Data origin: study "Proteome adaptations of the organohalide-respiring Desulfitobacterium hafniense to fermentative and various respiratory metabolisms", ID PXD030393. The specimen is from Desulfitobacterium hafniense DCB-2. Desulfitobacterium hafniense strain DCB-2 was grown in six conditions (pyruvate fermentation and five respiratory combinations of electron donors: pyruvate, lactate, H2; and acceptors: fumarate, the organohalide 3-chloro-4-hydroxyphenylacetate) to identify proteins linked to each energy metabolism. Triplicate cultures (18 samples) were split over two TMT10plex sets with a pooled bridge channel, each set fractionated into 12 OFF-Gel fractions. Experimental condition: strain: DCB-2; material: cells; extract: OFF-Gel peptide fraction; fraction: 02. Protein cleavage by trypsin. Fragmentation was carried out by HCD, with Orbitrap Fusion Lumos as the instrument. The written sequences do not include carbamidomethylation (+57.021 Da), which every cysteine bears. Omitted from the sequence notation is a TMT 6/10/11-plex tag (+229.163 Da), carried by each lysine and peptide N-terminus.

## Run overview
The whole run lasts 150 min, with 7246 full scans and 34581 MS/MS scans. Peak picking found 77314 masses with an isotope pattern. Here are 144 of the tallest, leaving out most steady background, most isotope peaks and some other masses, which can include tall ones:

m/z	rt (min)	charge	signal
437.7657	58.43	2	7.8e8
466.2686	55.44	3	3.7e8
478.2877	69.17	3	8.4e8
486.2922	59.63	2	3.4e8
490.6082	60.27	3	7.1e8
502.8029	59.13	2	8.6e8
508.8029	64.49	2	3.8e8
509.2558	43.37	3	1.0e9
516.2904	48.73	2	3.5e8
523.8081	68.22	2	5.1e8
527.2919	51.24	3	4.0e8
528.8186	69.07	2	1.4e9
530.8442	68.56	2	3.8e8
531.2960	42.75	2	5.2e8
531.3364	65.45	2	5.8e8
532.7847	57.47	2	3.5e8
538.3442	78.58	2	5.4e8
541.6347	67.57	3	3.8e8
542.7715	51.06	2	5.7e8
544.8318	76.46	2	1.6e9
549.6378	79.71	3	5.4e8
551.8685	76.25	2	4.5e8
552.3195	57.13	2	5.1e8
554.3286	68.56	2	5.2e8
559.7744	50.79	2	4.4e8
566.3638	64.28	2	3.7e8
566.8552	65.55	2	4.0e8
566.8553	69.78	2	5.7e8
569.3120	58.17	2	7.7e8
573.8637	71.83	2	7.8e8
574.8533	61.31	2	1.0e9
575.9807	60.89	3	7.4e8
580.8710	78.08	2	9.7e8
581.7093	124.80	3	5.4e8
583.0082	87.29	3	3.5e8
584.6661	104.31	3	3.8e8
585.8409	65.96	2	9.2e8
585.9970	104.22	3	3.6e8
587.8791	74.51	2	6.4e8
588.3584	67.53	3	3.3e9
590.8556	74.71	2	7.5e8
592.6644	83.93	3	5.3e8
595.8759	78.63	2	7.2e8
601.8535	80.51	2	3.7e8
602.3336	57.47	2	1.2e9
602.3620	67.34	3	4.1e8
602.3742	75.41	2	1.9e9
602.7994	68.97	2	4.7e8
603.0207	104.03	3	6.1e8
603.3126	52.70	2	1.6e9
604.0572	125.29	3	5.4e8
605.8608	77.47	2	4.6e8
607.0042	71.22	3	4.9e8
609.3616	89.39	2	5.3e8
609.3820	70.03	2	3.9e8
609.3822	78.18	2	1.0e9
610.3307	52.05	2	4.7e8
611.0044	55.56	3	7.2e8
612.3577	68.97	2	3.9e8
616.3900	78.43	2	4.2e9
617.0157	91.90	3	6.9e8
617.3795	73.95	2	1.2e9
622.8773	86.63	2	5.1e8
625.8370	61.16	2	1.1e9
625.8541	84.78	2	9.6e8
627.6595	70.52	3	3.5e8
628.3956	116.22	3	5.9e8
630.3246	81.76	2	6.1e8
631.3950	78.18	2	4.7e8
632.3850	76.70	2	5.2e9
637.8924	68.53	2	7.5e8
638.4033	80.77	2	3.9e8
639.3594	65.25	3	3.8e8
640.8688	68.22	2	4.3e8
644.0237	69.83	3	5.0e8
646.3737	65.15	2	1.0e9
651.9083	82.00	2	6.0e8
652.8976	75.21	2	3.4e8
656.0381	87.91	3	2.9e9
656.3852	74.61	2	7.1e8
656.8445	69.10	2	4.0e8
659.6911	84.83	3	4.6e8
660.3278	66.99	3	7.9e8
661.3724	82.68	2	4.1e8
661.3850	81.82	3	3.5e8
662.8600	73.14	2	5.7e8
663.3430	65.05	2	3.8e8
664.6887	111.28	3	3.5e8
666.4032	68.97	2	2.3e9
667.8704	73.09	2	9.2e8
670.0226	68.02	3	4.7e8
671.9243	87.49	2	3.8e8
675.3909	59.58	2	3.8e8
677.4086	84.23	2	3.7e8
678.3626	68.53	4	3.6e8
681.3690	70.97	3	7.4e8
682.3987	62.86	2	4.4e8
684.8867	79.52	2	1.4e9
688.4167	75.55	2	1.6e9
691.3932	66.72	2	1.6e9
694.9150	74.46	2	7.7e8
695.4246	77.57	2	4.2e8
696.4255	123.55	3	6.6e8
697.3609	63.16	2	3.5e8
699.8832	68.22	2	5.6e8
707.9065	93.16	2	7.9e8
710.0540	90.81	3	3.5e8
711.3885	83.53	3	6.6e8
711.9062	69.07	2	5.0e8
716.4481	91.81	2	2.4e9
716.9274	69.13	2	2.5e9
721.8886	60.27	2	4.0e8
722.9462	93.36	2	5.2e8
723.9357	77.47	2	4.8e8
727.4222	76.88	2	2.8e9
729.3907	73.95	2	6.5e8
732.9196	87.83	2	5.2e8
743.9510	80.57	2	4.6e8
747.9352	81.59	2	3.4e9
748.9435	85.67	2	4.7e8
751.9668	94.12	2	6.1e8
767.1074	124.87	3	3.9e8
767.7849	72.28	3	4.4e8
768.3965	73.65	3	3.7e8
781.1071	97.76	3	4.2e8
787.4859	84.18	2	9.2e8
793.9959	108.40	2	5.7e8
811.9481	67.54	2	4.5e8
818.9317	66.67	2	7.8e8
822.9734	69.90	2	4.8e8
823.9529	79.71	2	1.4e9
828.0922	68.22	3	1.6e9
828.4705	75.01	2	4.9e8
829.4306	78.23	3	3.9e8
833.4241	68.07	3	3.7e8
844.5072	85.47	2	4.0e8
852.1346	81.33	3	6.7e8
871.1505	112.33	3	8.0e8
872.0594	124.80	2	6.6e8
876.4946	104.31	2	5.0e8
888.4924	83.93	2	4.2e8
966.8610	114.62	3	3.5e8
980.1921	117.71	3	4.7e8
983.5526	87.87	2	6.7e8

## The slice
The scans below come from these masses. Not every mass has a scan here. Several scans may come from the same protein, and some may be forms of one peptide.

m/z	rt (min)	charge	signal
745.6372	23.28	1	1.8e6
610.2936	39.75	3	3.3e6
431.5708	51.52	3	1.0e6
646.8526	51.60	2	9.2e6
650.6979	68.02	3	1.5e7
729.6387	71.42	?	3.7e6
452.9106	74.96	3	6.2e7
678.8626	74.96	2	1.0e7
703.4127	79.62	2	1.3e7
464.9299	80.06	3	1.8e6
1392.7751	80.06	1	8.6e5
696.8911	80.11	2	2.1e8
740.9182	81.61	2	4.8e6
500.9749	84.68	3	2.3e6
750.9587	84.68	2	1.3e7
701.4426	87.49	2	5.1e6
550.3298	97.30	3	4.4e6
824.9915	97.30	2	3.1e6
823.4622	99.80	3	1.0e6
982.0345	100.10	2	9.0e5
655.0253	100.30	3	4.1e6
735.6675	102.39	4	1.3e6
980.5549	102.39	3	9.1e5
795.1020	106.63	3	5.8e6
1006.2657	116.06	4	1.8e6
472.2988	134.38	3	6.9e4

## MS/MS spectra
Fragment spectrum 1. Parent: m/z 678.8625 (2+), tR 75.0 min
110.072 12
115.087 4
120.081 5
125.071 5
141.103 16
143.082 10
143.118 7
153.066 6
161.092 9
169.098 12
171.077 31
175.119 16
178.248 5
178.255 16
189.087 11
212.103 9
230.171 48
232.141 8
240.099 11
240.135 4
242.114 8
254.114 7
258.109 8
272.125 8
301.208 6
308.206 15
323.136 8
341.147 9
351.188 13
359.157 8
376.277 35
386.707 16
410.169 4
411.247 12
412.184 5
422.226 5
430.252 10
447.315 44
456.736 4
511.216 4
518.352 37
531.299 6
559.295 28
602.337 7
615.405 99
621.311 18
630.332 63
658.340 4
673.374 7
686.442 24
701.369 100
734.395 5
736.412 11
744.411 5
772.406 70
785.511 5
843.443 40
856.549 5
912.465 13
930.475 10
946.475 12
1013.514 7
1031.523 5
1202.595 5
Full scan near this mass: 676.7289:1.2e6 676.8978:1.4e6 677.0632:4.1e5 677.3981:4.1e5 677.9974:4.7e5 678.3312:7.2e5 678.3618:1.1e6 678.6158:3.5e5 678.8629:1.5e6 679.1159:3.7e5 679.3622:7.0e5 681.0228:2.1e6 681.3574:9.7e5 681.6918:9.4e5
Fragment matches: imm(H) at 110.072; imm(F) at 120.081; y1+ at 175.119; whole tag at 230.171; y3+ at 411.247; b3+ at 621.311; b4+ at 734.395; y6+ at 736.412; b6+ at 946.475
Best match: FEDLPDVHR - 90%
Protein: Flavin reductase domain protein FMN-binding (Dhaf_2394, B8FTI9)

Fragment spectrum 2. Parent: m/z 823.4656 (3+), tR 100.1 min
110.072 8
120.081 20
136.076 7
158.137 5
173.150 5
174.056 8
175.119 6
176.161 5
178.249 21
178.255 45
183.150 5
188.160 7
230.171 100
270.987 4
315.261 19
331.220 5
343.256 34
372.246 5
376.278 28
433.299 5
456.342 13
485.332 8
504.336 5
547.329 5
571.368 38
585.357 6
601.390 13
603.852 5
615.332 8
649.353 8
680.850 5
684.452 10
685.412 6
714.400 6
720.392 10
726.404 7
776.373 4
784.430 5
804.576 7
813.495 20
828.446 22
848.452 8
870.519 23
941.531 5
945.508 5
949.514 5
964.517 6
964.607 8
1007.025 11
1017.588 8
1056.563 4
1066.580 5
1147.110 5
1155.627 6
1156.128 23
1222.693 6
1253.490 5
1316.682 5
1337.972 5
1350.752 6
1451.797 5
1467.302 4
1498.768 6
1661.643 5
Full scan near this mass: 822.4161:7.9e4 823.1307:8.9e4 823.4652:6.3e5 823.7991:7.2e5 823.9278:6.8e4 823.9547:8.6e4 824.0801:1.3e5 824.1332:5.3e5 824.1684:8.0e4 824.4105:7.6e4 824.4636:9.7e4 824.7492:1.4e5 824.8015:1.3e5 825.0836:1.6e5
Fragment matches: imm(F) at 120.081; whole tag at 230.171; a1+ at 315.261; b1+ at 343.256; y1+ at 376.278; b2+ at 456.342; y5++ at 547.329; b3+ at 571.368; b4+ at 684.452; y8++ at 726.404; y3+ at 804.576; b5+ at 813.495; y10++ at 828.446; b6+ at 870.519; y12++ at 949.514; y4+ at 964.607; y13++ at 1007.025; b7+ at 1017.588; y6+ at 1222.693; y7+ at 1350.752; y8+ at 1451.797
Best match: LIDLEGFTQEECAKK - 99%
Protein: UPF0251 protein Dhaf_1981 (Dhaf_1981, B8FRA6) (or a close relative)

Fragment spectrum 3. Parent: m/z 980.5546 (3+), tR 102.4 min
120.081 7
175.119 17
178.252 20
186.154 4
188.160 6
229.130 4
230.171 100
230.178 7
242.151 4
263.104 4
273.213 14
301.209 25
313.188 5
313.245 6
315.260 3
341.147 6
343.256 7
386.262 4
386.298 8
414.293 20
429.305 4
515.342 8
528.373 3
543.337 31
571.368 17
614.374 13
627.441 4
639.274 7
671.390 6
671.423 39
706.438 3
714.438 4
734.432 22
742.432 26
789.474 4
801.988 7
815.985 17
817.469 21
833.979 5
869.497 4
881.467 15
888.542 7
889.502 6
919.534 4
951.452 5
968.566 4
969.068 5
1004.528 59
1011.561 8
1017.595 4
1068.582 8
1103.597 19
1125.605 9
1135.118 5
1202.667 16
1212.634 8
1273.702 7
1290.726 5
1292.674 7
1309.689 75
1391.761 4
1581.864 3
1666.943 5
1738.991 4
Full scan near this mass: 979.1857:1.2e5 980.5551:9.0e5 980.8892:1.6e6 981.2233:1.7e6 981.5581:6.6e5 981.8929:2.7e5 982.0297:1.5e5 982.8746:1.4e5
Fragment matches: imm(F) at 120.081; y1+ at 175.119; y2-NH3+ at 229.130; whole tag at 230.171; internal IQ at 242.151; internal FD at 263.104; a1+ at 273.213; b1+ at 301.209; internal IQA at 313.188; internal PGAD at 341.147; a2+ at 386.298; b2+ at 414.293; internal AK at 429.305; a3+ at 515.342; internal VAK at 528.373; b3+ at 543.337; b4+ at 614.374; internal VVAK at 627.441; b5+ at 671.390; y6+ at 671.423; a6+ at 714.438; b6+ at 742.432; b12++ at 815.985; y15++ at 833.979; y16++ at 869.497; b7+ at 889.502; y18++ at 968.566; y18++ isotope at 969.068; b8+ at 1004.528; y10+ at 1011.561; y11+ at 1068.582; b9+ at 1103.597; y12+ at 1125.605; b20++ at 1135.118; b10+ at 1202.667; y13+ at 1212.634; b11+ at 1273.702; y14-NH3+ at 1292.674; y14+ at 1309.689; y15+ at 1666.943
Best match: ALEAGAFDVVAKPSGGPGADIQALAR - 99%
Protein: Protein-glutamate methylesterase/protein-glutamine glutaminase (cheB, Q24T61)

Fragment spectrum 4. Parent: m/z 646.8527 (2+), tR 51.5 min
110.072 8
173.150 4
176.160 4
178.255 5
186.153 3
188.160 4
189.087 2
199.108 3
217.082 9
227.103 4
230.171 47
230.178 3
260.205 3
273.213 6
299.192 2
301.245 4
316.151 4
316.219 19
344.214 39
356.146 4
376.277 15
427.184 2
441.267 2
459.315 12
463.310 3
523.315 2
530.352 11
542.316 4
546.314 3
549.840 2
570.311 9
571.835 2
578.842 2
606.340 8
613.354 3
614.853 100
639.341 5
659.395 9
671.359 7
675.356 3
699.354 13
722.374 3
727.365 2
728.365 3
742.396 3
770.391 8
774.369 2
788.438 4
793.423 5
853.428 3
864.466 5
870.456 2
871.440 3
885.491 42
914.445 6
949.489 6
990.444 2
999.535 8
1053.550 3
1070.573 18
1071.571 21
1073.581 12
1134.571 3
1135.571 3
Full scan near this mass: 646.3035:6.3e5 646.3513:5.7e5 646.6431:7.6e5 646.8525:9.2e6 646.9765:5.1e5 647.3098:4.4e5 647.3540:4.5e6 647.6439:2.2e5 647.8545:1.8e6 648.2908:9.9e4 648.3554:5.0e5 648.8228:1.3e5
Fragment matches: whole tag at 230.171; a1+ at 316.219; b1+ at 344.214; internal PEE at 356.146; y1+ at 376.277; internal PEEA at 427.184; b2+ at 441.267; y2-CH4SO+ at 459.315; y2+ at 523.315; y3-CH4SO+ at 530.352; a3+ at 542.316; b3+ at 570.311; precursor-CH4SO++ at 614.853; y4-CH4SO+ at 659.395; a4+ at 671.359; b4+ at 699.354; a5+ at 742.396; b5+ at 770.391; y5-CH4SO+ at 788.438; b6-CH4SO+ at 853.428; y6-CH4SO+ at 885.491; y6+ at 949.489
Best match: NPEEAM[Oxidation]K - 99%
Protein: Polysaccharide biosynthesis protein CapD (Dhaf_4505, B8FWK8)

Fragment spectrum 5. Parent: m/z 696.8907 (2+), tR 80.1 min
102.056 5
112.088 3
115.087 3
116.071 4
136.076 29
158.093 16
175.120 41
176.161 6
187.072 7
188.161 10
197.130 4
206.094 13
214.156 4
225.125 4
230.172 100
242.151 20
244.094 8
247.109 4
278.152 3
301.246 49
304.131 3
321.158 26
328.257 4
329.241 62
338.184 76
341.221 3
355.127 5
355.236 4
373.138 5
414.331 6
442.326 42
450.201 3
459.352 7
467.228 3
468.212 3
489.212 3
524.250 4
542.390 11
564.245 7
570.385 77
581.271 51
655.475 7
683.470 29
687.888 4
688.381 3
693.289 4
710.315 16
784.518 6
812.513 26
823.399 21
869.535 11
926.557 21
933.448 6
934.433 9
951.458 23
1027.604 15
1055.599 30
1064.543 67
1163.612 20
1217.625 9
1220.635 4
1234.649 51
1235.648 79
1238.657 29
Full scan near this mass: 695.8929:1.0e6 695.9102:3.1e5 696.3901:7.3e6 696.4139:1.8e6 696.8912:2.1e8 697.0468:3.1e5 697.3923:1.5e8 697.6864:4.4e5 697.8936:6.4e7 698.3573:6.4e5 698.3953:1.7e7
Fragment matches: imm(E) at 102.056; imm(R-NH3) at 112.088; imm(Y) at 136.076; y1-NH3+ at 158.093; y1+ at 175.120; internal EG at 187.072; internal LQ-CO at 214.156; whole tag at 230.172; internal LQ at 242.151; internal EGG at 244.094; a1+ at 301.246; y2-NH3+ at 321.158; b1+ at 329.241; y2+ at 338.184; internal LQI at 355.236; internal EGGE at 373.138; a2+ at 414.331; b2+ at 442.326; y3-NH3+ at 450.201; y3+ at 467.228; y4+ at 524.250; a3+ at 542.390; y5-NH3+ at 564.245; b3+ at 570.385; y5+ at 581.271; a4+ at 655.475; b4+ at 683.470; precursor-H2O++ at 687.888; precursor-NH3++ at 688.381; y6-NH3+ at 693.289; y6+ at 710.315; a5+ at 784.518; b5+ at 812.513; y7+ at 823.399; b6+ at 869.535; b7+ at 926.557; y8-H2O+ at 933.448; y8-NH3+ at 934.433; y8+ at 951.458; a8+ at 1027.604; b8+ at 1055.599; y9+ at 1064.543
Best match: VLQIEGGEYR - 99%
Protein: UPF0251 protein Dhaf_1981 (Dhaf_1981, B8FRA6) (or a close relative)

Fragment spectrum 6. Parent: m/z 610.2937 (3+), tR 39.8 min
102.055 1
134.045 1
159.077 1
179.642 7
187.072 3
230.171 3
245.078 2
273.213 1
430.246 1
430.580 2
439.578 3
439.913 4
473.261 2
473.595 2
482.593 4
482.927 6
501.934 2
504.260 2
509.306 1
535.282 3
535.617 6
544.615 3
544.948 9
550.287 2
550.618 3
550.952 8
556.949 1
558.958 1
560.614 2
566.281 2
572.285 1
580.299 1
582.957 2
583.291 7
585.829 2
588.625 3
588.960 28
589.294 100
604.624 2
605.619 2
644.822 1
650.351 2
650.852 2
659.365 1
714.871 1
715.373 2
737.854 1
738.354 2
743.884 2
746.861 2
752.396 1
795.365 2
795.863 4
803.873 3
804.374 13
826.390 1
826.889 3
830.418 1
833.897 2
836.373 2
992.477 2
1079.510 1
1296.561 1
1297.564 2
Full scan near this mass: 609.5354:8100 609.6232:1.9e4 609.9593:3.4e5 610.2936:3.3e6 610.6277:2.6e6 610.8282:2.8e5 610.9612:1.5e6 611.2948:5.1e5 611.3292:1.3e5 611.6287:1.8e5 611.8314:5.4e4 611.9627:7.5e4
Fragment matches: imm(E) at 102.055; y1+ at 134.045; whole tag at 230.171; y2-H2O+ at 245.078; precursor-CH4SO+++ at 588.960; precursor-NH3+++ at 604.624; b9-NH3++ at 746.861; b6-CH4SO+ at 830.418; y7+ at 992.477; y8+ at 1079.510; y10+ at 1296.561; y10+ isotope at 1297.564
Best match: RM[Oxidation]GCSGKEEGED - 65%; else anything else - 35%
Protein: UPF0251 protein Dhaf_1981 (Dhaf_1981, B8FRA6) (or a close relative), if the peptide is right

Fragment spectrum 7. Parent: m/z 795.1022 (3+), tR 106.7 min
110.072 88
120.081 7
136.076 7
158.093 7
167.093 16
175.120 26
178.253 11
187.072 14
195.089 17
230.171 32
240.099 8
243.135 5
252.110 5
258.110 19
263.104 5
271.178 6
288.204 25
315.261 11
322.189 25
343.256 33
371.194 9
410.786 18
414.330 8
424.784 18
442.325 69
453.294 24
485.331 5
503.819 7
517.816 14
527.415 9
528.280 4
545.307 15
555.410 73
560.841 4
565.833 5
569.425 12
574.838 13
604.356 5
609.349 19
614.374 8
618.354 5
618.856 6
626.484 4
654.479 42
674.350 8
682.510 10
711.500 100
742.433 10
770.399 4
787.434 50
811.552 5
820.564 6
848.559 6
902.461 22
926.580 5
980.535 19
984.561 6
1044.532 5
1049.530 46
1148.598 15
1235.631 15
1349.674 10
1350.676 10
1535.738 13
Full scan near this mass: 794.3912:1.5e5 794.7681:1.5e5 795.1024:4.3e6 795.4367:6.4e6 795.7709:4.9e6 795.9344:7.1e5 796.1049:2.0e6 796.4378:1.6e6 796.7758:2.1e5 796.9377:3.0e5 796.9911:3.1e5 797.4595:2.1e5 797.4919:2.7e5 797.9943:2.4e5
Fragment matches: imm(H) at 110.072; imm(F) at 120.081; y1-NH3+ at 158.093; internal GH-CO at 167.093; y1+ at 175.120; internal GE at 187.072; internal GH at 195.089; whole tag at 230.171; internal EQ-H2O at 240.099; internal IE at 243.135; internal GHG at 252.110; internal EQ at 258.110; internal FD at 263.104; y2-NH3+ at 271.178; y2+ at 288.204; a1+ at 315.261; b1+ at 343.256; internal IEQ at 371.194; a2+ at 414.330; b6++ at 424.784; b2+ at 442.325; b7++ at 453.294; b8++ at 517.816; a3+ at 527.415; y4-NH3+ at 528.280; y4+ at 545.307; b3+ at 555.410; b9-H2O++ at 565.833; b9++ at 574.838; b10-H2O++ at 609.349; b10++ at 618.354; b10++ isotope at 618.856; a4+ at 626.484; b4+ at 654.479; y5+ at 674.350; b5+ at 711.500; y6+ at 787.434; a6+ at 820.564; b6+ at 848.559; y7+ at 902.461; y8+ at 1049.530; y9+ at 1148.598; y10+ at 1235.631; y11+ at 1349.674; y11+ isotope at 1350.676; y13+ at 1535.738
Best match: LVIVGHGENSVFDIEQELR - 99%
Protein: Polysaccharide biosynthesis protein CapD (Dhaf_4505, B8FWK8)

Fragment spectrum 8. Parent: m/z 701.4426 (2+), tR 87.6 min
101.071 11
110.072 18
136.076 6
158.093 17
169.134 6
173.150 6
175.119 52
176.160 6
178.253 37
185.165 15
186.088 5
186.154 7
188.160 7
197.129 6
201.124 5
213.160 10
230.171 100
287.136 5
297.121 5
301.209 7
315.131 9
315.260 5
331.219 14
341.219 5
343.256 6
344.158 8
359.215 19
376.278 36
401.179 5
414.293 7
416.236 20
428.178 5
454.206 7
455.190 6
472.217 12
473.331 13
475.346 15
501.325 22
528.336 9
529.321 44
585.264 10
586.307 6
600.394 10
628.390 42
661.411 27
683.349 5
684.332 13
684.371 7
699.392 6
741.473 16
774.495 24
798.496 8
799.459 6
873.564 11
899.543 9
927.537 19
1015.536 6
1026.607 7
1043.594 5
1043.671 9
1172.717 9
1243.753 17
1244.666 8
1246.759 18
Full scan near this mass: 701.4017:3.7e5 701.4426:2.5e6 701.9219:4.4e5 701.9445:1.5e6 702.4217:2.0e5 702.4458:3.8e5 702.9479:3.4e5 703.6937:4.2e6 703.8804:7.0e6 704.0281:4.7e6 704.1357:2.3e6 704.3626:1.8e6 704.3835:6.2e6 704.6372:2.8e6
Fragment matches: whole tag at 230.171; a1+ at 331.219; b1+ at 359.215; y1+ at 376.278; b2+ at 416.236; y2+ at 475.346; a3+ at 501.325; b3+ at 529.321; a4+ at 600.394; b4+ at 628.390; y4+ at 661.411; b5+ at 741.473; y5+ at 774.495; b6+ at 798.496; y6+ at 873.564; a7+ at 899.543; b7+ at 927.537; b8+ at 1026.607; y8+ at 1043.671
Best match: EGLVIGEVK - 99%
Protein: CRISPR-associated exonuclease Cas4 (Dhaf_3932, B8FSF9)

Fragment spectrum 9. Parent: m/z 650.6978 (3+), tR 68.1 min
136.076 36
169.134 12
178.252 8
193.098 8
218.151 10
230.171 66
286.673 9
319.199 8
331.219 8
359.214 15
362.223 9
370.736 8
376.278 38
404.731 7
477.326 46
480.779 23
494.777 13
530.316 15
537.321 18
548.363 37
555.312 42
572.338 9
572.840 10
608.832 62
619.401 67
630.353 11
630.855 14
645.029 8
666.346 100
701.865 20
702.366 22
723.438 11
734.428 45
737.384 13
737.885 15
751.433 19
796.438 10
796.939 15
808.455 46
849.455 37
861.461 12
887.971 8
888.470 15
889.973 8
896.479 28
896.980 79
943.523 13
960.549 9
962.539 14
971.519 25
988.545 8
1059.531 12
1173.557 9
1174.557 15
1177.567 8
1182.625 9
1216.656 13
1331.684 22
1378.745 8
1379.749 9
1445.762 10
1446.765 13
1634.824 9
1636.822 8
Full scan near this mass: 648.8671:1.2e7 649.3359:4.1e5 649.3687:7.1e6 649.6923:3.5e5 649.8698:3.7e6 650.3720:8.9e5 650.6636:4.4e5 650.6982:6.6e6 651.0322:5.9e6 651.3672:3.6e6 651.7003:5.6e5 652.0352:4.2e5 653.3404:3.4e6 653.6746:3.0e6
Fragment matches: imm(Y) at 136.076; whole tag at 230.171; b3++ at 286.673; a1+ at 331.219; b1+ at 359.214; y1+ at 376.278; b6-NH3++ at 404.731; y2+ at 477.326; b7++ at 494.777; y3+ at 548.363; b3-NH3+ at 555.312; b3+ at 572.338; b9++ at 608.832; y4+ at 619.401; b10++ at 666.346; b11++ at 701.865; b11++ isotope at 702.366; y5+ at 734.428; b12++ at 737.384; b12++ isotope at 737.885; b5-NH3+ at 751.433; y13++ at 796.438; y13++ isotope at 796.939; b6-NH3+ at 808.455; y6+ at 849.455; a7+ at 960.549; y7+ at 962.539; b7-NH3+ at 971.519; b7+ at 988.545; y9+ at 1182.625; b9+ at 1216.656; b10+ at 1331.684; y11+ at 1378.745; y11+ isotope at 1379.749
Best match: EGRPVGYIDDAATK - 99%
Protein: Polysaccharide biosynthesis protein CapD (Dhaf_4505, B8FWK8)

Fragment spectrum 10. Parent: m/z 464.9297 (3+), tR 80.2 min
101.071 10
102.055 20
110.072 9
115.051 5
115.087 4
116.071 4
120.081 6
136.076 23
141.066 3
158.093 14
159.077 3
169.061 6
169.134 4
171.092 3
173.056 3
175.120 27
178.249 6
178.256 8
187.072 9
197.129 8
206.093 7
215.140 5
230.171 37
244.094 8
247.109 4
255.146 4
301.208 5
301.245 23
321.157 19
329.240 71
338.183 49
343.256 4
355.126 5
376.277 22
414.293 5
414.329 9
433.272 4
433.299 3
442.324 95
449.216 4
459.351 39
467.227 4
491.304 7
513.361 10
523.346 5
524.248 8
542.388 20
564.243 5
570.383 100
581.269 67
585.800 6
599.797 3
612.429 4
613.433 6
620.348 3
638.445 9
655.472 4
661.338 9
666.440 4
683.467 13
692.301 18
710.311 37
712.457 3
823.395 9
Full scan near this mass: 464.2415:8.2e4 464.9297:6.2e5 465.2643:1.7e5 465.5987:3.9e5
The same neutral mass as scan 5, at another charge and at about the same time. The peaks in common include scan 5's b4+, y1+, y2+, y3+, y4+, y5+, y6+ and y7+.
Fragment matches: imm(Q) at 101.071; imm(E) at 102.055; internal GG at 115.051; imm(Y) at 136.076; y1-NH3+ at 158.093; internal EG-CO at 159.077; internal EG-H2O at 169.061; y1+ at 175.120; internal EG at 187.072; whole tag at 230.171; internal EGG at 244.094; a1+ at 301.245; y2-NH3+ at 321.157; b1+ at 329.240; y2+ at 338.183; a2+ at 414.329; b2+ at 442.324; y3-H2O+ at 449.216; y3+ at 467.227; y4+ at 524.248; a3+ at 542.388; y5-NH3+ at 564.243; b3+ at 570.383; y5+ at 581.269; a4+ at 655.472; b4-NH3+ at 666.440; b4+ at 683.467; y6-H2O+ at 692.301; y6+ at 710.311; y7+ at 823.395
Best match: VLQIEGGEYR - 99%
Protein: UPF0251 protein Dhaf_1981 (Dhaf_1981, B8FRA6) (or a close relative)

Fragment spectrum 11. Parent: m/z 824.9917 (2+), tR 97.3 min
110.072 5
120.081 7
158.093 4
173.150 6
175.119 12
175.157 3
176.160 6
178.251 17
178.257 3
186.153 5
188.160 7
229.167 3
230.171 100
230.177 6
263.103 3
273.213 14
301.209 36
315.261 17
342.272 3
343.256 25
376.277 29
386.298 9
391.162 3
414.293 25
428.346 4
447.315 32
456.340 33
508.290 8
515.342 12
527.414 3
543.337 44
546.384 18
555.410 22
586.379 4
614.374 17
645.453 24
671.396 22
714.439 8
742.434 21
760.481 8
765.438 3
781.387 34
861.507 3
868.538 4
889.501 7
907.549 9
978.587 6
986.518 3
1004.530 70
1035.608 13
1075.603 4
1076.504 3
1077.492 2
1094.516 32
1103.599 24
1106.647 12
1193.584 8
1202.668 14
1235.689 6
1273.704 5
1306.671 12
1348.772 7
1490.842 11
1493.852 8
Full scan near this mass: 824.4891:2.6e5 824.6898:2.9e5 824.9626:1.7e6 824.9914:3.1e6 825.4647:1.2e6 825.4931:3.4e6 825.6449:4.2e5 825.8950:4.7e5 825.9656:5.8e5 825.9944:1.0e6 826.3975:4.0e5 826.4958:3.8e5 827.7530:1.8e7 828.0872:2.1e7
Relative to scan 3, this peptide measures about 1290.67 Da lighter. Recurring here: scan 3's b4+, b5+, b6+, b7+, b8+, b9+, b10+ and b11+. Shifted by that mass: that scan's y15+ to 376.277 (y1+ here).
Fragment matches: imm(F) at 120.081; whole tag at 230.171; internal FD at 263.103; a1+ at 273.213; b1+ at 301.209; y1+ at 376.277; a2+ at 386.298; internal GAFD at 391.162; b2+ at 414.293; y2+ at 447.315; a3+ at 515.342; b3+ at 543.337; y3+ at 546.384; a4+ at 586.379; b4+ at 614.374; y4+ at 645.453; b5+ at 671.396; a6+ at 714.439; b6+ at 742.434; y5+ at 760.481; a7+ at 861.507; b7+ at 889.501; y6+ at 907.549; y7+ at 978.587; b8-H2O+ at 986.518; b8+ at 1004.530; y8+ at 1035.608; a9+ at 1075.603; b9+ at 1103.599; y9+ at 1106.647; b10+ at 1202.668; y10+ at 1235.689; b11+ at 1273.704; y11+ at 1348.772
Best match: ALEAGAFDVVAK - 99%
Protein: Protein-glutamate methylesterase/protein-glutamine glutaminase (cheB, Q24T61)

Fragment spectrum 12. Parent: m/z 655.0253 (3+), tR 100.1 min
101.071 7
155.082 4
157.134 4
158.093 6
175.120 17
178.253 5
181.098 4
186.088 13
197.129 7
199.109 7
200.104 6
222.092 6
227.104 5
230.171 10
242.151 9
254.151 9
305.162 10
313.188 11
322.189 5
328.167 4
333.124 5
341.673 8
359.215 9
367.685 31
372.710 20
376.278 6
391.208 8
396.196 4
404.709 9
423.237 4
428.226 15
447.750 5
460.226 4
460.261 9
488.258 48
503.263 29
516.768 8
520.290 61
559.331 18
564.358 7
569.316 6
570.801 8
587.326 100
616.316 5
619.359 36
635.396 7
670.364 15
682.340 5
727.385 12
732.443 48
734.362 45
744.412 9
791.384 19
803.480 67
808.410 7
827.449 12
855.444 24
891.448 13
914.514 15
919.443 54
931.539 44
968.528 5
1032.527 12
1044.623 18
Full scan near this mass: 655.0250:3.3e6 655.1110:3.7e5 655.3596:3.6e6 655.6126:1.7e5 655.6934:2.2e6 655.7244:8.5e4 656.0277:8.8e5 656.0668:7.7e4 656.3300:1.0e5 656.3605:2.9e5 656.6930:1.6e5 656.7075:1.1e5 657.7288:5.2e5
Fragment matches: imm(Q) at 101.071; y1-NH3+ at 158.093; y1+ at 175.120; internal PT-H2O at 181.098; internal GQ at 186.088; internal VP at 197.129; internal PT at 199.109; internal QA at 200.104; whole tag at 230.171; internal QL at 242.151; y2-NH3+ at 305.162; internal LQA at 313.188; y2+ at 322.189; internal M[Oxidation]GQ at 333.124; b1+ at 359.215; y3+ at 423.237; a2+ at 460.261; b2+ at 488.258; y4-NH3+ at 503.263; y4+ at 520.290; a3+ at 559.331; b3-H2O+ at 569.316; b3+ at 587.326; y5+ at 619.359; b4-CH4SO+ at 670.364; b5-CH4SO+ at 727.385; y6+ at 732.443; b4+ at 734.362; b5+ at 791.384; y7+ at 803.480; b6-CH4SO+ at 855.444; a6+ at 891.448; y8-NH3+ at 914.514; b6+ at 919.443; y8+ at 931.539; b7-CH4SO+ at 968.528; b7+ at 1032.527; y9+ at 1044.623
Best match: EEVM[Oxidation]GQLQAIVPTFR - 99%
Protein: Polysaccharide biosynthesis protein CapD (Dhaf_4505, B8FWK8)

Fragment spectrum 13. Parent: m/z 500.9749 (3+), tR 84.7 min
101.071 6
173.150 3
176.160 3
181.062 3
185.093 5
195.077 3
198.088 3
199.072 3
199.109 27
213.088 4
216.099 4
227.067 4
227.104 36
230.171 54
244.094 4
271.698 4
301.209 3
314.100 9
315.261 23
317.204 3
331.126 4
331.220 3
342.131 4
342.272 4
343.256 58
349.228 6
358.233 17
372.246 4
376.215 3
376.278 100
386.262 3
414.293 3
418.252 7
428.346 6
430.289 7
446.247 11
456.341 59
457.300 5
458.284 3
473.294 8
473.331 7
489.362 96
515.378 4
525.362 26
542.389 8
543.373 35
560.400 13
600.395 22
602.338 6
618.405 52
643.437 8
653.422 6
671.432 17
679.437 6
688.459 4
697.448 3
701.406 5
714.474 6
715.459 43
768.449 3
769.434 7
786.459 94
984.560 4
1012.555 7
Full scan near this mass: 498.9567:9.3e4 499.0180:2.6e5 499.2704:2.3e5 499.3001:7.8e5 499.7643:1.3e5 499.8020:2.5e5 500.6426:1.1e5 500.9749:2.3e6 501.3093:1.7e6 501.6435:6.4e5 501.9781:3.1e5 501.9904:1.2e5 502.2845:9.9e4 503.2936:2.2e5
Fragment matches: imm(Q) at 101.071; internal DP-CO at 185.093; internal SQ-H2O at 198.088; internal PE-CO at 199.109; internal DP at 213.088; internal SQ at 216.099; internal PE at 227.104; whole tag at 230.171; internal QD at 244.094; a1+ at 315.261; internal SQD at 331.126; internal DPE at 342.131; b1+ at 343.256; y4-H2O++ at 349.228; y4++ at 358.233; y1+ at 376.278; a2+ at 428.346; b2+ at 456.341; y2+ at 489.362; a3+ at 515.378; b3-H2O+ at 525.362; b3+ at 543.373; y3-H2O+ at 600.395; y3+ at 618.405; a4+ at 643.437; b4-H2O+ at 653.422; b4+ at 671.432; y4-H2O+ at 697.448; y4+ at 715.459; b5-H2O+ at 768.449; b5-NH3+ at 769.434; b5+ at 786.459; a7+ at 984.560; b7+ at 1012.555
Best match: ILSQDPEIK - 99%
Protein: Protein-glutamate methylesterase/protein-glutamine glutaminase (cheB, Q24T61)

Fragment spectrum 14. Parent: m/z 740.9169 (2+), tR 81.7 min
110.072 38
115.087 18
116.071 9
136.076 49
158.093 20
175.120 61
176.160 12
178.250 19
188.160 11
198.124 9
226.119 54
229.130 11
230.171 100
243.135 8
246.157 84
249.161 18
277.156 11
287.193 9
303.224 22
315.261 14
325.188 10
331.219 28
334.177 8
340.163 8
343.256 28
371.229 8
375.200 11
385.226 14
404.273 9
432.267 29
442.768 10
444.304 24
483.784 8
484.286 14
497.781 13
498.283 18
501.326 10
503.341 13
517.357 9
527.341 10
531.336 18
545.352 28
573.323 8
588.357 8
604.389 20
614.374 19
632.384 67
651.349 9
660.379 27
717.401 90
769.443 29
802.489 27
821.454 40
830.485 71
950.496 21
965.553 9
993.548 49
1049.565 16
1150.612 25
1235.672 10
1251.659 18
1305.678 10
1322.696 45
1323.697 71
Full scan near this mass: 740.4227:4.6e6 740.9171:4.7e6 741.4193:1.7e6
Fragment matches: imm(Y) at 136.076; y1-NH3+ at 158.093; y1+ at 175.120; y2-NH3+ at 229.130; whole tag at 230.171; internal IE at 243.135; y2+ at 246.157; internal IY-CO at 249.161; internal IY at 277.156; a1+ at 303.224; b1+ at 331.219; internal GIY at 334.177; y3+ at 375.200; a2+ at 404.273; b2+ at 432.267; a3+ at 503.341; b3+ at 531.336; a4+ at 632.384; y5+ at 651.349; b4+ at 660.379; b5+ at 717.401; a6+ at 802.489; y7+ at 821.454; b6+ at 830.485; y8+ at 950.496; a7+ at 965.553; b7+ at 993.548; y9+ at 1049.565; y10+ at 1150.612; b9+ at 1235.672
Best match: TTVQ[Deamidated]GIYIEAR - 99%
Protein: UPF0251 protein Dhaf_1981 (Dhaf_1981, B8FRA6) (or a close relative)

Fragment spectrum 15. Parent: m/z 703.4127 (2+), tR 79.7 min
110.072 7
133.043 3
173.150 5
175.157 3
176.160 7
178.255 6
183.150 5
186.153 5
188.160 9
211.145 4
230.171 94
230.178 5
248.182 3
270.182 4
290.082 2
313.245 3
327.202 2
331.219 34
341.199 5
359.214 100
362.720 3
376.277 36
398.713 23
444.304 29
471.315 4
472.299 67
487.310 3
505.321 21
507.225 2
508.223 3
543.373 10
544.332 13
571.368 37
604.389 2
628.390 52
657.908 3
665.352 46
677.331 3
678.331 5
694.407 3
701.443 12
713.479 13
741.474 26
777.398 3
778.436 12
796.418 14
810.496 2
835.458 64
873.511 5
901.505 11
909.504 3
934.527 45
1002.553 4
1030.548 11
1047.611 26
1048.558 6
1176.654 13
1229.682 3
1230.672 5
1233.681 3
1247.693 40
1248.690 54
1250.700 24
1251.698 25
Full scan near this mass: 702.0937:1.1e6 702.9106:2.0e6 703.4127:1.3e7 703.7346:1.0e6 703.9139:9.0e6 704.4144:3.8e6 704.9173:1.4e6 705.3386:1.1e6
Fragment matches: imm(C(cam)) at 133.043; whole tag at 230.171; internal IVG at 270.182; internal CE at 290.082; a1+ at 331.219; b1+ at 359.214; y1+ at 376.277; a2+ at 444.304; b2+ at 472.299; y2-H2O+ at 487.310; y2+ at 505.321; a3+ at 543.373; b3+ at 571.368; b4+ at 628.390; y3+ at 665.352; precursor-H2O++ at 694.407; a5+ at 713.479; b5+ at 741.474; y4+ at 778.436; y5+ at 835.458; a6+ at 873.511; b6+ at 901.505; y6+ at 934.527; a7+ at 1002.553; b7+ at 1030.548; y7+ at 1047.611
Best match: EIVGICEK - 99%
Protein: Polysaccharide biosynthesis protein CapD (Dhaf_4505, B8FWK8)

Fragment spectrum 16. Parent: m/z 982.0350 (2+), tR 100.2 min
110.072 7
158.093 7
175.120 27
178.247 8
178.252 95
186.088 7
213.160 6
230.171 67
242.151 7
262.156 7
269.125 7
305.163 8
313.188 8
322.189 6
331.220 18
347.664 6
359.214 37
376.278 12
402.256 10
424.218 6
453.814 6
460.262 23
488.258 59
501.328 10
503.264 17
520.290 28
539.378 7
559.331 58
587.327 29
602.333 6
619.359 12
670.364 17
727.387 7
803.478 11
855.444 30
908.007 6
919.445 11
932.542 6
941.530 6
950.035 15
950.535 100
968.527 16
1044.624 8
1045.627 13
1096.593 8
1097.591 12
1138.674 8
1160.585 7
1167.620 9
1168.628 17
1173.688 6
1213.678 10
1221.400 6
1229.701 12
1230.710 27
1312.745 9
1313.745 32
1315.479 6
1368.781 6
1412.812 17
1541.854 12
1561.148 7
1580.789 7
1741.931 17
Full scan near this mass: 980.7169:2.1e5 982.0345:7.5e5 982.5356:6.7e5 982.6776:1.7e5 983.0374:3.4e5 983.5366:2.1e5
The same neutral mass as scan 12, at another charge and at about the same time. The peaks in common include that scan's b3+, b6+, y1+, y2+, y4+, y5+, y7+ and y9+.
Fragment matches: y1-NH3+ at 158.093; y1+ at 175.120; whole tag at 230.171; y2-NH3+ at 305.163; internal LQA at 313.188; y2+ at 322.189; a1+ at 331.220; b1+ at 359.214; a2+ at 460.262; b2+ at 488.258; y4-NH3+ at 503.264; y4+ at 520.290; a3+ at 559.331; b3+ at 587.327; y5-NH3+ at 602.333; y5+ at 619.359; b4-CH4SO+ at 670.364; b5-CH4SO+ at 727.387; y7+ at 803.478; b6-CH4SO+ at 855.444; b6+ at 919.445; precursor-CH4SO++ at 950.035; b7-CH4SO+ at 968.527; y9+ at 1044.624; b8-CH4SO+ at 1096.593; b8+ at 1160.585; b9-CH4SO+ at 1167.620; y11+ at 1229.701; y12-CH4SO+ at 1312.745
Best match: EEVM[Oxidation]GQLQAIVPTFR - 99%
Protein: Polysaccharide biosynthesis protein CapD (Dhaf_4505, B8FWK8)

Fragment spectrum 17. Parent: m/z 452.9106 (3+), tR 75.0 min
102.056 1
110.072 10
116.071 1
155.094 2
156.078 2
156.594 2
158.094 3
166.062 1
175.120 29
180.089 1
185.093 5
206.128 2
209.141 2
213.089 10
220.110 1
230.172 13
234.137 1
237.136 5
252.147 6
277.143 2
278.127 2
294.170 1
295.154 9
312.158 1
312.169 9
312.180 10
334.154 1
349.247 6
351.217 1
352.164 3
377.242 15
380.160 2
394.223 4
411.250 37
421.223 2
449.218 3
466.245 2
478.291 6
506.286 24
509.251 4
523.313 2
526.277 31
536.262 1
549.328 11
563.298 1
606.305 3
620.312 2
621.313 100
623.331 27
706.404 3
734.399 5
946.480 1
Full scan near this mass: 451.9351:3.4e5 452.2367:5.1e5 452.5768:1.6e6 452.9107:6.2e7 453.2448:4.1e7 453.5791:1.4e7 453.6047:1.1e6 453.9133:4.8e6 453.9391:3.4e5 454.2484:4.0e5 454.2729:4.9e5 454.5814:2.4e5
Same neutral mass as scan 1, in a different charge state and at about the same time. Shared peaks include scan 1's b3+, b4+, b6+, y1+ and y3+.
Fragment matches: imm(E) at 102.056; imm(H) at 110.072; y2++ at 156.594; y1-NH3+ at 158.094; y1+ at 175.120; internal PD-CO at 185.093; y3++ at 206.128; internal VH-CO at 209.141; internal PD at 213.089; whole tag at 230.172; internal VH at 237.136; y2-H2O+ at 294.170; y2-NH3+ at 295.154; internal PDV at 312.158; y5++ at 312.169; y2+ at 312.180; a1+ at 349.247; internal DVH at 352.164; b1+ at 377.242; y3-NH3+ at 394.223; y3+ at 411.250; internal PDVH at 449.218; a2+ at 478.291; b2+ at 506.286; y4-NH3+ at 509.251; y4+ at 526.277; y5-NH3+ at 606.305; b3+ at 621.313; y5+ at 623.331; a4+ at 706.404; b4+ at 734.399; b6+ at 946.480
Best match: FEDLPDVHR - 99%
Protein: Flavin reductase domain protein FMN-binding (Dhaf_2394, B8FTI9)

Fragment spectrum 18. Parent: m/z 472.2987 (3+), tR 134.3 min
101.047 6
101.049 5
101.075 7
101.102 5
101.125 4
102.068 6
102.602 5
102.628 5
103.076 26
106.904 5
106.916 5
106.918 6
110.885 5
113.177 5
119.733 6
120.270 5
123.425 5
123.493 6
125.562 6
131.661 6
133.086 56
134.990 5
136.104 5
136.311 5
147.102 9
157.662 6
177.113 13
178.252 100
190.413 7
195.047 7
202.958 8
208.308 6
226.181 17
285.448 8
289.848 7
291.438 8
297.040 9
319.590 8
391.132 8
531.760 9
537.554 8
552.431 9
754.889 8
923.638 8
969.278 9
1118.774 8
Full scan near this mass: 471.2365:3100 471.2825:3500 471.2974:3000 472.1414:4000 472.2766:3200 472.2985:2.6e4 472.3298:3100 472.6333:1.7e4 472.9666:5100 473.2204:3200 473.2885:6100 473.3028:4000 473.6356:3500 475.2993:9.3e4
Fragment matches: no assignments
Best match: unidentified

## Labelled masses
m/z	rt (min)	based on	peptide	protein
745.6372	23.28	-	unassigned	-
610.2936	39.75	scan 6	RM[Oxidation]GCSGKEEGED (uncertain)	Dhaf_1981 (or a close relative), if the peptide is right
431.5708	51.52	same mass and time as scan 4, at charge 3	NPEEAM[Oxidation]K	Polysaccharide biosynthesis protein CapD (B8FWK8)
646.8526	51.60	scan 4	NPEEAM[Oxidation]K	Polysaccharide biosynthesis protein CapD (B8FWK8)
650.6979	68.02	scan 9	EGRPVGYIDDAATK	Polysaccharide biosynthesis protein CapD (B8FWK8)
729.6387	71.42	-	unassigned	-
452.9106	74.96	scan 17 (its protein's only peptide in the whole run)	FEDLPDVHR	Flavin reductase domain protein FMN-binding (B8FTI9) (rests on one peptide)
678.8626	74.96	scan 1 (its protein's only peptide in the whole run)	FEDLPDVHR	Flavin reductase domain protein FMN-binding (B8FTI9) (rests on one peptide)
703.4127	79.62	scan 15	EIVGICEK	Polysaccharide biosynthesis protein CapD (B8FWK8)
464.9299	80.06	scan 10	VLQIEGGEYR	Dhaf_1981 (or a close relative)
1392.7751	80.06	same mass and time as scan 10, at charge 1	VLQIEGGEYR	Dhaf_1981 (or a close relative)
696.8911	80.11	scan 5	VLQIEGGEYR	Dhaf_1981 (or a close relative)
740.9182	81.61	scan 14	TTVQ[Deamidated]GIYIEAR	Dhaf_1981 (or a close relative)
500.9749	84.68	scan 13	ILSQDPEIK	cheB
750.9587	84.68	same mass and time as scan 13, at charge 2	ILSQDPEIK	cheB
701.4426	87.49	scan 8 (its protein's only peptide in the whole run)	EGLVIGEVK	CRISPR-associated exonuclease Cas4 (B8FSF9) (rests on one peptide)
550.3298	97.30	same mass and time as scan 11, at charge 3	ALEAGAFDVVAK	cheB
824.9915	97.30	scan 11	ALEAGAFDVVAK	cheB
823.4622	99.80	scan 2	LIDLEGFTQEECAKK	Dhaf_1981 (or a close relative)
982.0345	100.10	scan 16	EEVM[Oxidation]GQLQAIVPTFR	Polysaccharide biosynthesis protein CapD (B8FWK8)
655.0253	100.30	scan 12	EEVM[Oxidation]GQLQAIVPTFR	Polysaccharide biosynthesis protein CapD (B8FWK8)
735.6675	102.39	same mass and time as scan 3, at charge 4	ALEAGAFDVVAKPSGGPGADIQALAR	cheB
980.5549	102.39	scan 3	ALEAGAFDVVAKPSGGPGADIQALAR	cheB
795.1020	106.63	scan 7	LVIVGHGENSVFDIEQELR	Polysaccharide biosynthesis protein CapD (B8FWK8)
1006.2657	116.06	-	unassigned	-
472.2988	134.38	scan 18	unassigned	-

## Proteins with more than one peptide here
- Scans 2, 5, 10 and 14: 3 peptides of UPF0251 protein Dhaf_1981 (Dhaf_1981, B8FRA6). These scans cover residues 44-58, 64-74 and 86-95 of its 125 residues. Each could also come from a close relative. Scan 6 may belong here too.
- Scans 3, 11 and 13: 3 peptides of Protein-glutamate methylesterase/protein-glutamine glutaminase (cheB, Q24T61). These scans cover residues 26-34 and 100-125 of its 392 residues.
- Scans 4, 7, 9, 12, 15 and 16: 5 peptides of Polysaccharide biosynthesis protein CapD (Dhaf_4505, B8FWK8). These scans cover residues 160-173, 216-223, 302-320, 368-374 and 586-600 of its 610 residues.